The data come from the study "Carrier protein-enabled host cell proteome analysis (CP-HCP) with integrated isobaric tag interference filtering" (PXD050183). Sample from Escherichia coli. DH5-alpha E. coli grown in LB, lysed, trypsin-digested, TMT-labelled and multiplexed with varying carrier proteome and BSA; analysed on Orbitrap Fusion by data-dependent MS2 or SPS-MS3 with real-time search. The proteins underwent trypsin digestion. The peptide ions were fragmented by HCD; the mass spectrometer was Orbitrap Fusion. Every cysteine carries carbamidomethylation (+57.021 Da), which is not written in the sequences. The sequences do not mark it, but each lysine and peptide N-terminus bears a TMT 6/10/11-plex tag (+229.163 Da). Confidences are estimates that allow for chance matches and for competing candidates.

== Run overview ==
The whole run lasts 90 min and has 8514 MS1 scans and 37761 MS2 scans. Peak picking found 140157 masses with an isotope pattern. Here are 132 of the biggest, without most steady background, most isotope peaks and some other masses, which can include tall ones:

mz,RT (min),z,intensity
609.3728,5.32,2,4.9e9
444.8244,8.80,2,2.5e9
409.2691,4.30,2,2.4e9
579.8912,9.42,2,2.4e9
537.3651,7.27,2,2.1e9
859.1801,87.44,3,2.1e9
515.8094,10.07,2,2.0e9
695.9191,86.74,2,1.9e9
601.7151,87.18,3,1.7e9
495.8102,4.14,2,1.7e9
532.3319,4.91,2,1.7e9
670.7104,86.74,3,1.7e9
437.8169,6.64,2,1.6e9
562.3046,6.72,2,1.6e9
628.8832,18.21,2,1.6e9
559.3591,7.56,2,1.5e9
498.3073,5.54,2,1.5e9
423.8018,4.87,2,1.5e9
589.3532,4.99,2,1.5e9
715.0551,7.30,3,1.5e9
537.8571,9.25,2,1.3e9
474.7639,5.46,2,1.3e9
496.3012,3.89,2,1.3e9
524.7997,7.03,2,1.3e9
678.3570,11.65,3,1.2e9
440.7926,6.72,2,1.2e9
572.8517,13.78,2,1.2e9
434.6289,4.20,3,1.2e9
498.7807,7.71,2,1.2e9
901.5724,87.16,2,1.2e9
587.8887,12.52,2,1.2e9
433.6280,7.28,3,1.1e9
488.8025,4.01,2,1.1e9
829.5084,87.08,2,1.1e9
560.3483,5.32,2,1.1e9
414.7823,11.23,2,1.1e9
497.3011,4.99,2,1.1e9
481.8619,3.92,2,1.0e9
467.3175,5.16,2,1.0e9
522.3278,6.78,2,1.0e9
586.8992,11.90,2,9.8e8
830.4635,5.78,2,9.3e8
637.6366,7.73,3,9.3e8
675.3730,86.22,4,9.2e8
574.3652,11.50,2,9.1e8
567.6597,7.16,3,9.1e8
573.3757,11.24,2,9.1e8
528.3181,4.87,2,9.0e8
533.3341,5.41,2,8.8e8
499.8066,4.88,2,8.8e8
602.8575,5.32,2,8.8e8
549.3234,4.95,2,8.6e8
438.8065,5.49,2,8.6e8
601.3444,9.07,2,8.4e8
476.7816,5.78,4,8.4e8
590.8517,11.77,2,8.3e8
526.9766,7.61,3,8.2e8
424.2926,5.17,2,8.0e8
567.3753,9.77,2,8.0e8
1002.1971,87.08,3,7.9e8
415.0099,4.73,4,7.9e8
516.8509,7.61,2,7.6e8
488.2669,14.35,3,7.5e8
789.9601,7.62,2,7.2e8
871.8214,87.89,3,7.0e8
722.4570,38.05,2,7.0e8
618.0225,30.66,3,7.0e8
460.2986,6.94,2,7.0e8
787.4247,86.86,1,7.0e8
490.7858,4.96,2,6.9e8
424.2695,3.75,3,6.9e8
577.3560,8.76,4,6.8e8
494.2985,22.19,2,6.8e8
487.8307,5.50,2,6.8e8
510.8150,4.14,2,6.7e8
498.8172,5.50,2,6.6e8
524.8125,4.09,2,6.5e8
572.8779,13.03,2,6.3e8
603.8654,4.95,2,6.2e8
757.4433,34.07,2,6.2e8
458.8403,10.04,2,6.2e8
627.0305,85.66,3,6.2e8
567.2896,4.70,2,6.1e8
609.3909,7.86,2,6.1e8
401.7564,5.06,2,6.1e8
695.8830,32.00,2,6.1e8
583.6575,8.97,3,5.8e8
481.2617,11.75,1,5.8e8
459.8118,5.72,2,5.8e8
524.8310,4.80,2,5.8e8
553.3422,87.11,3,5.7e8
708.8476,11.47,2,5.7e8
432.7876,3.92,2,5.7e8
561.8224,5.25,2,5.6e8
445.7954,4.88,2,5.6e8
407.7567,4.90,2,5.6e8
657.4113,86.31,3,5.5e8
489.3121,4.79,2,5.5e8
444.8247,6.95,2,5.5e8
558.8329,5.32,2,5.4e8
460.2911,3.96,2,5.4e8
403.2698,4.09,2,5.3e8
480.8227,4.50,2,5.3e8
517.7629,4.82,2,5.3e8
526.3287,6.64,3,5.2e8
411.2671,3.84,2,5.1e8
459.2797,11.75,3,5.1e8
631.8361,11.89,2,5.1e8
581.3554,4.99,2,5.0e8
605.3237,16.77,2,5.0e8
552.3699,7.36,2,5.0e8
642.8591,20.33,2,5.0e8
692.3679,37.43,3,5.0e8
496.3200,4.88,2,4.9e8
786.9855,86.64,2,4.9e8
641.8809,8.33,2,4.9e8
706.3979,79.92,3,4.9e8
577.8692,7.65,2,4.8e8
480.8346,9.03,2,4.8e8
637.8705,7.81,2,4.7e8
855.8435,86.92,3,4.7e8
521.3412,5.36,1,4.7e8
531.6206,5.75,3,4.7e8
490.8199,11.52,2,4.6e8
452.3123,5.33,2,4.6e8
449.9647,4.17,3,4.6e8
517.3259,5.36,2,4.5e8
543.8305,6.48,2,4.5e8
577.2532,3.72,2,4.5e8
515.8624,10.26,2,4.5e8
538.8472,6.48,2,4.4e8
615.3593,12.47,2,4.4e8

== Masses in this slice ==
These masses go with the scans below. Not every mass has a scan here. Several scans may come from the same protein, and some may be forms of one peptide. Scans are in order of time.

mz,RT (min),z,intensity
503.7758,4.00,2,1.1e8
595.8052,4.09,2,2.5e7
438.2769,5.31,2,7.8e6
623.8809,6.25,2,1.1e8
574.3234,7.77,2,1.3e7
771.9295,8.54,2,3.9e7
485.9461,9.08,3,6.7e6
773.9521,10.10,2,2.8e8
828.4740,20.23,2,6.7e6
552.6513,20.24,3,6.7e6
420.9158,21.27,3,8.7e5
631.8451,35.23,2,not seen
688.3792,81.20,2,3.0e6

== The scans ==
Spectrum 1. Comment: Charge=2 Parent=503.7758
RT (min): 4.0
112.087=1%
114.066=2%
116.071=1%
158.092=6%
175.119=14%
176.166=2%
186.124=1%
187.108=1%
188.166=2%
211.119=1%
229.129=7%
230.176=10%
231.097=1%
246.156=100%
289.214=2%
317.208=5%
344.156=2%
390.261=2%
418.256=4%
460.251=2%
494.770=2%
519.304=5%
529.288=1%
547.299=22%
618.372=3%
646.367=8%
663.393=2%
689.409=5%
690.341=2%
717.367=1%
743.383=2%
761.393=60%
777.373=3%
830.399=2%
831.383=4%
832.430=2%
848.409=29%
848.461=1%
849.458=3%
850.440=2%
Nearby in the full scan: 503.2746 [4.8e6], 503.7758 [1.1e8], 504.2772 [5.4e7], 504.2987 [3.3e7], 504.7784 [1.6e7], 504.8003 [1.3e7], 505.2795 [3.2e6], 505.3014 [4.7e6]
Fragment matches:
246.156 y2
761.393 b5
547.299 b3
175.119 y1
646.367 b4
229.129 y2-NH3
158.092 y1-NH3
317.208 b1
519.304 a3
418.256 b2
618.372 a4
460.251 y4
494.770 prec-H2O++
690.341 y6
743.383 b5-H2O
289.214 a1
832.430 b6
344.156 y3-NH3
390.261 a2
529.288 b3-H2O
112.087 imm. R-NH3
231.097 internal-TE
Rank 1: STEVDAR, 0.98
Source protein: Transaldolase B (talB, P0A871) (or a close relative)

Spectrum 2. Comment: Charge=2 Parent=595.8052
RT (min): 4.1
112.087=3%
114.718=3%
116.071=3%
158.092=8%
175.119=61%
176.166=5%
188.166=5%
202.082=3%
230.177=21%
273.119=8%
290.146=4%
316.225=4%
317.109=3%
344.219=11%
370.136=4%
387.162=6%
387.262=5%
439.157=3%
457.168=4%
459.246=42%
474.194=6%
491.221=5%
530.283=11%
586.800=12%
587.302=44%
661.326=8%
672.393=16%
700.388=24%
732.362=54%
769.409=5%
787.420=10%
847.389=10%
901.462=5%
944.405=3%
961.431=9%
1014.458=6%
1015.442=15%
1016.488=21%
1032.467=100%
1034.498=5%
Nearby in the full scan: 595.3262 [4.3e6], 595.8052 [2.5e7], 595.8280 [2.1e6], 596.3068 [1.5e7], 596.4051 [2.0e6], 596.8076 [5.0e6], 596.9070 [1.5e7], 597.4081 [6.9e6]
Fragment matches:
175.119 y1
732.362 y7
587.302 b4
459.246 b2
700.388 b5
1016.488 b8
672.393 a5
586.800 prec-H2O++
344.219 b1
530.283 b3
847.389 y8
787.420 b6
273.119 y2-NH3
661.326 y6
158.092 y1-NH3
387.162 y3-NH3
474.194 y4-NH3
491.221 y4
901.462 b7
769.409 b6-H2O
290.146 y2
202.082 internal-SN
317.109 internal-SND
112.087 imm. R-NH3
Rank 1: NDAGISNDR, 0.99
Source protein: Transaldolase B (talB, P0A871)

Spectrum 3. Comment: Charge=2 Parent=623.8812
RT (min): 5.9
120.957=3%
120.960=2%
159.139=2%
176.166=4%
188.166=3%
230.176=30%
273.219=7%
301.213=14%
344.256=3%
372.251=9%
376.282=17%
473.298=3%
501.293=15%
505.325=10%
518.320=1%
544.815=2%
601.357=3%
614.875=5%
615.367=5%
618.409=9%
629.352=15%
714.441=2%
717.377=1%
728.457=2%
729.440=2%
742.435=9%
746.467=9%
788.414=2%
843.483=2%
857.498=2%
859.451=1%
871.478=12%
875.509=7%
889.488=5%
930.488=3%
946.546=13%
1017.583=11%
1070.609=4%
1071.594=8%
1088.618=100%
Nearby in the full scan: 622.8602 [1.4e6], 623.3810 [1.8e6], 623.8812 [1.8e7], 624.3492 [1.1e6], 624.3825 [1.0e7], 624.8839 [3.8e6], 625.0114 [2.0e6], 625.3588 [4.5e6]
Fragment matches:
376.282 y1
501.293 b3
629.352 b4
301.213 b1
946.546 y6
871.478 b6
505.325 y2
742.435 b5
372.251 b2
618.409 y3
746.467 y4
273.219 a1
875.509 y5
615.367 prec-NH3++
614.875 prec-H2O++
344.256 a2
473.298 a3
601.357 a4
714.441 a5
729.440 y4-NH3
843.483 a6
728.457 y4-H2O
857.498 y5-H2O
Rank 1: AAEQLEK, 0.99
Source protein: Transaldolase B (talB, P0A871)

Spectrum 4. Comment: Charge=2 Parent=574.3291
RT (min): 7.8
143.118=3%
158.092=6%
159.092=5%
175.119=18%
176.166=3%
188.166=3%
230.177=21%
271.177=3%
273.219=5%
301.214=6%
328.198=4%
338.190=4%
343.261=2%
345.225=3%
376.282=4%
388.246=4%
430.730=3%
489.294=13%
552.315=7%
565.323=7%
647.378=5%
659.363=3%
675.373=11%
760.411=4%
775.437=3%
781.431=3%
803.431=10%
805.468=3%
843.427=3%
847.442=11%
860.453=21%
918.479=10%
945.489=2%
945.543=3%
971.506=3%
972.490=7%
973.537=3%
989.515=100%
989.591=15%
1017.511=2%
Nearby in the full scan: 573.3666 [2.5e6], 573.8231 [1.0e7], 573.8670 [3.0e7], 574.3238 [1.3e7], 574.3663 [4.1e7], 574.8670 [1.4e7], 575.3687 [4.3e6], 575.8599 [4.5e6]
Fragment matches:
860.453 b6
175.119 y1
489.294 b3
847.442 y7
675.373 b4
803.431 b5
565.323 prec-H2O++
301.214 b1
158.092 y1-NH3
159.092 imm. W
273.219 a1
647.378 a4
328.198 y3-NH3
388.246 b2
760.411 y6
843.427 b6-NH3
973.537 b7
659.363 y5
271.177 y2-NH3
345.225 y3
945.543 a7
775.437 a5
Rank 1: ASTWQGIR, 0.99
Source protein: Transaldolase B (talB, P0A871)

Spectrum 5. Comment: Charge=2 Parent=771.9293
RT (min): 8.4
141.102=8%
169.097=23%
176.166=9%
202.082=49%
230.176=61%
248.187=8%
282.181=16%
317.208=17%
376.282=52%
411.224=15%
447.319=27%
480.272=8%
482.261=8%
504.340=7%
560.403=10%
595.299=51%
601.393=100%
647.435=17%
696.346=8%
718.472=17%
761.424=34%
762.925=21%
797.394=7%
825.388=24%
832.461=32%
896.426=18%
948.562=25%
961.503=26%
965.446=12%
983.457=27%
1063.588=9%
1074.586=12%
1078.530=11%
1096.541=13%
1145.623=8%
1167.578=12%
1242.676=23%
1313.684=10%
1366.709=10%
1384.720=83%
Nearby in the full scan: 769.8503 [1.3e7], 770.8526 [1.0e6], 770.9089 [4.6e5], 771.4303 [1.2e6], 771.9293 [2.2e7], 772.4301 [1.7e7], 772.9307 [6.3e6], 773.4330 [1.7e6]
Fragment matches:
376.282 y1
595.299 b3
983.457 b7
447.319 y2
948.562 y7
825.388 b5
762.925 prec-H2O++
896.426 b6
718.472 y5
647.435 y4
317.208 b1
1096.541 b8
1167.578 b9
965.446 b7-H2O
1078.530 b8-H2O
560.403 y3
1063.588 y8
696.346 b4
480.272 b2
797.394 a5
Rank 1: SYDTEASIAK, 0.99
Source protein: Transaldolase B (talB, P0A871)

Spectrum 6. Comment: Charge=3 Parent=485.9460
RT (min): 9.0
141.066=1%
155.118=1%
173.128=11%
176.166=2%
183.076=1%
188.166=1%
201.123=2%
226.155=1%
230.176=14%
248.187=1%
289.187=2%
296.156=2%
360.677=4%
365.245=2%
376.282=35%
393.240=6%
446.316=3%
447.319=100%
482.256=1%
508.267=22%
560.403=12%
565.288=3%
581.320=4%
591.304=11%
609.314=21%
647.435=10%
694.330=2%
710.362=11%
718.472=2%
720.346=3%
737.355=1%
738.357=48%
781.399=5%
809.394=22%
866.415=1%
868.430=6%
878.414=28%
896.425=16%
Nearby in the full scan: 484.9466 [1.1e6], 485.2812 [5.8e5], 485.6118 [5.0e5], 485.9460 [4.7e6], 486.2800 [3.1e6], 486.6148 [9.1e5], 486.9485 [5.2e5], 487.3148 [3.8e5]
Against scan 5, the neutral mass is about 87.03 Da lighter. Shared peaks include scan 5's y1, y2, y3, y4 and y5. Moved by the same mass: scan 5's b2 to 393.240 (b1 here), b3 to 508.267 (b2 here), b4 to 609.314 (b3 here), b5 to 738.357 (b4 here), b6 to 809.394 (b5 here).
Fragment matches:
447.319 y2
738.357 b4
376.282 y1
878.414 b6-H2O
508.267 b2
809.394 b5
609.314 b3
896.425 b6
560.403 y3
710.362 a4
591.304 b3-H2O
173.128 internal-SI-CO
647.435 y4
393.240 b1
868.430 a6
781.399 a5
581.320 a3
720.346 b4-H2O
718.472 y5
365.245 a1
201.123 internal-SI
Rank 1: YDTEASIAK, 0.99
Source protein: Transaldolase B (talB, P0A871)

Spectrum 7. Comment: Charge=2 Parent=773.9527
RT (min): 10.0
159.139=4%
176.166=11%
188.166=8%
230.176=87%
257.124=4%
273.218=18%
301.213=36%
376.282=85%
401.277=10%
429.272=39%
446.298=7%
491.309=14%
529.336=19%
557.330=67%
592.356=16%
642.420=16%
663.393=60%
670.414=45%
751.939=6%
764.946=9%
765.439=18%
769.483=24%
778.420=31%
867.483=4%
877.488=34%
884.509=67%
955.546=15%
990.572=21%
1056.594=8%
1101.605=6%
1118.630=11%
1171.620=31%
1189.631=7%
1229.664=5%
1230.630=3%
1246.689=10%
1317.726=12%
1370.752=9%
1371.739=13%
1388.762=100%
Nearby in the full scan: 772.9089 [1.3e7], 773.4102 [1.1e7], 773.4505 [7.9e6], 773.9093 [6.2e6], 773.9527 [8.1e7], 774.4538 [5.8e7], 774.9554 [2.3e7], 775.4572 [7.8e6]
Fragment matches:
376.282 y1
557.330 b3
884.509 b6
663.393 y4
670.414 b4
429.272 b2
301.213 b1
877.488 y6
1171.620 b9
778.420 y5
769.483 b5
990.572 y7
529.336 a3
765.439 prec-NH3++
273.218 a1
592.356 y3
642.420 a4
955.546 b7
491.309 y2
1118.630 y8
401.277 a2
1246.689 y9
764.946 prec-H2O++
1056.594 b8
1101.605 y8-NH3
1229.664 y9-NH3
867.483 b6-NH3
257.124 internal-QQ
Rank 1: AQQIVDATDK, 0.99
Source protein: Transaldolase B (talB, P0A871)

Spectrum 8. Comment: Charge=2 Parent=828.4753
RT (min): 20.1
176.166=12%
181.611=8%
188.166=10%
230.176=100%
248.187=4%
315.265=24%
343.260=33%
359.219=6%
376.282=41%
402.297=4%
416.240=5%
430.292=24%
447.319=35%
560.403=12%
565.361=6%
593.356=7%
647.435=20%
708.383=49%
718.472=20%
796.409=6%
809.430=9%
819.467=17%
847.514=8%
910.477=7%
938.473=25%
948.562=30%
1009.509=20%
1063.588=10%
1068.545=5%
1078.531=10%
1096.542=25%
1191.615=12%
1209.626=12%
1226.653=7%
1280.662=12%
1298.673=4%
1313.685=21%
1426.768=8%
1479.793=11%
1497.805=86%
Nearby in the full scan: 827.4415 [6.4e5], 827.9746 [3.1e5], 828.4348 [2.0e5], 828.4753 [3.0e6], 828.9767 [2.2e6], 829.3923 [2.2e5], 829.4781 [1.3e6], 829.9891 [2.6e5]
Against scan 5, this peptide measures about 113.09 Da heavier. Recurring here: that scan's y1, y2, y3, y4, y5, y7 and y8. Shifted by that mass: scan 5's b1 to 430.292 (b2 here), b2 to 593.356 (b3 here), b3 to 708.383 (b4 here), b4 to 809.430 (b5 here), b5 to 938.473 (b6 here).
Fragment matches:
708.383 b4
376.282 y1
447.319 y2
343.260 b1
948.562 y7
938.473 b6
1096.542 b8
430.292 b2
315.265 a1
1313.685 y10
718.472 y5
1009.509 b7
647.435 y4
819.467 prec-H2O++
1191.615 b9-H2O
1209.626 b9
1280.662 b10
560.403 y3
1063.588 y8
1078.531 b8-H2O
809.430 b5
847.514 y6
910.477 a6
1226.653 y9
593.356 b3
565.361 a3
1068.545 a8
402.297 a2
Rank 1: LSYDTEASIAK, 0.99
Source protein: Transaldolase B (talB, P0A871)

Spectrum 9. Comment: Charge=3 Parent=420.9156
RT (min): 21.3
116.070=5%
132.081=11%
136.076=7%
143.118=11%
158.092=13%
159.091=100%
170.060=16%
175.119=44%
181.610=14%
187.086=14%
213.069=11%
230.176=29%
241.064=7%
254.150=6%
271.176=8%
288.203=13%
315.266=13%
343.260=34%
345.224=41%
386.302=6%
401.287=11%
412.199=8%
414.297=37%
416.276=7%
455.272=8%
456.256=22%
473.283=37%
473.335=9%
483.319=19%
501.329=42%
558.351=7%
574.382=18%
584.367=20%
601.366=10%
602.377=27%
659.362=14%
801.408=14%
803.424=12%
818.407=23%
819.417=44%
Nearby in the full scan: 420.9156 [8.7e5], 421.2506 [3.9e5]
Relative to scan 4, this peptide measures about 113.08 Da heavier. Shared peaks include scan 4's y1, y3 and y5.
Fragment matches:
159.091 imm. W
175.119 y1
345.224 y3
473.283 y4
456.256 y4-NH3
659.362 y5
158.092 y1-NH3
288.203 y2
271.176 y2-NH3
455.272 y4-H2O
Rank 1: LASTWQGIR, 0.99
Source protein: Transaldolase B (talB, P0A871)

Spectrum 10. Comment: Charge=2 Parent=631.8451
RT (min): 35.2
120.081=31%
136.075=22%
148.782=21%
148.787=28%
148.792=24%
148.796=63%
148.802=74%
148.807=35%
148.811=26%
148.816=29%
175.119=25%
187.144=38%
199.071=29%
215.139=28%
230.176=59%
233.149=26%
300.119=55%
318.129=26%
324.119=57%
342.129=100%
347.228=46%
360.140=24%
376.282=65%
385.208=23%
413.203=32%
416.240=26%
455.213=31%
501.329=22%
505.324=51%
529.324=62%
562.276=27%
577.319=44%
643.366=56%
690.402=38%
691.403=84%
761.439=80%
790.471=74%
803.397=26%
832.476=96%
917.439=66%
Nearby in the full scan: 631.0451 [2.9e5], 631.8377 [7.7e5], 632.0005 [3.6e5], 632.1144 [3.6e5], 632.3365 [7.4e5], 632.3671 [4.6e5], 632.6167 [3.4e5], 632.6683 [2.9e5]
Fragment matches:
917.439 b6
529.324 b3
643.366 b4
215.139 y2-H2O
233.149 y2
416.240 b2
803.397 b5
501.329 a3
Rank 1: EGINCNLTL, 0.90
Source protein: Transaldolase B (talB, P0A871) (or a close relative)

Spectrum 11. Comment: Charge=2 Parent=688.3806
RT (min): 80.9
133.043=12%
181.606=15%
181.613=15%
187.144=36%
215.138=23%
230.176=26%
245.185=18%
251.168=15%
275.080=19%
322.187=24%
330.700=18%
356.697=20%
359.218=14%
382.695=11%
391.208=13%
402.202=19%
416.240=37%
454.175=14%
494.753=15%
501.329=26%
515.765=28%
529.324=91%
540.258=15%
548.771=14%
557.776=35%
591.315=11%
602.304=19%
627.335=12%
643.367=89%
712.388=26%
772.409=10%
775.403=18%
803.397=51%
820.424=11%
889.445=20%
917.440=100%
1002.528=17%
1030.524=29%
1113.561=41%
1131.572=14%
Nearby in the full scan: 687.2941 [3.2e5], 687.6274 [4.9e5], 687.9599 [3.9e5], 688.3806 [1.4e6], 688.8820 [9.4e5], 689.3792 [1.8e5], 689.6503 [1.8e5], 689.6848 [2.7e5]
Against scan 10, the neutral mass is about 113.07 Da heavier. The peaks in common include scan 10's b2, b3, b4, b5 and b6.
Fragment matches:
917.440 b6
529.324 b3
643.367 b4
803.397 b5
1113.561 b8-H2O
416.240 b2
187.144 internal-LT-CO
1030.524 b7
501.329 a3
215.138 internal-LT
889.445 a6
275.080 internal-NC
245.185 y2
775.403 a5
1002.528 a7
359.218 b1
1131.572 b8
133.043 imm. C(cam)
Rank 1: EGINCNLTLL, 0.99
Source protein: Transaldolase B (talB, P0A871) (or a close relative)

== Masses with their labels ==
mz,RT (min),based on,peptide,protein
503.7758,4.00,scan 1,STEVDAR,talB (or a close relative)
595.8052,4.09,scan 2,NDAGISNDR,talB
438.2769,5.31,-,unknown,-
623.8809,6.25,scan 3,AAEQLEK,talB
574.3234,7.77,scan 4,ASTWQGIR,talB
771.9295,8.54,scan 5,SYDTEASIAK,talB
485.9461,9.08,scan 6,YDTEASIAK,talB
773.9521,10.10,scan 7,AQQIVDATDK,talB
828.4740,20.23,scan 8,LSYDTEASIAK,talB
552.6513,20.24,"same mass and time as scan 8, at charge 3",LSYDTEASIAK,talB
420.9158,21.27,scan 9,LASTWQGIR,talB
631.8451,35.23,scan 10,EGINCNLTL,talB (or a close relative)
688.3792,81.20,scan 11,EGINCNLTLL,talB (or a close relative)

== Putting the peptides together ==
- Scans 1, 2, 3, 4, 5, 6, 7, 8, 9, 10 and 11: 11 peptides of Transaldolase B (talB, P0A871). These scans cover residues 67-76, 94-111, 120-128 and 133-158 of its 317 residues. 3 of the peptides could also come from a close relative.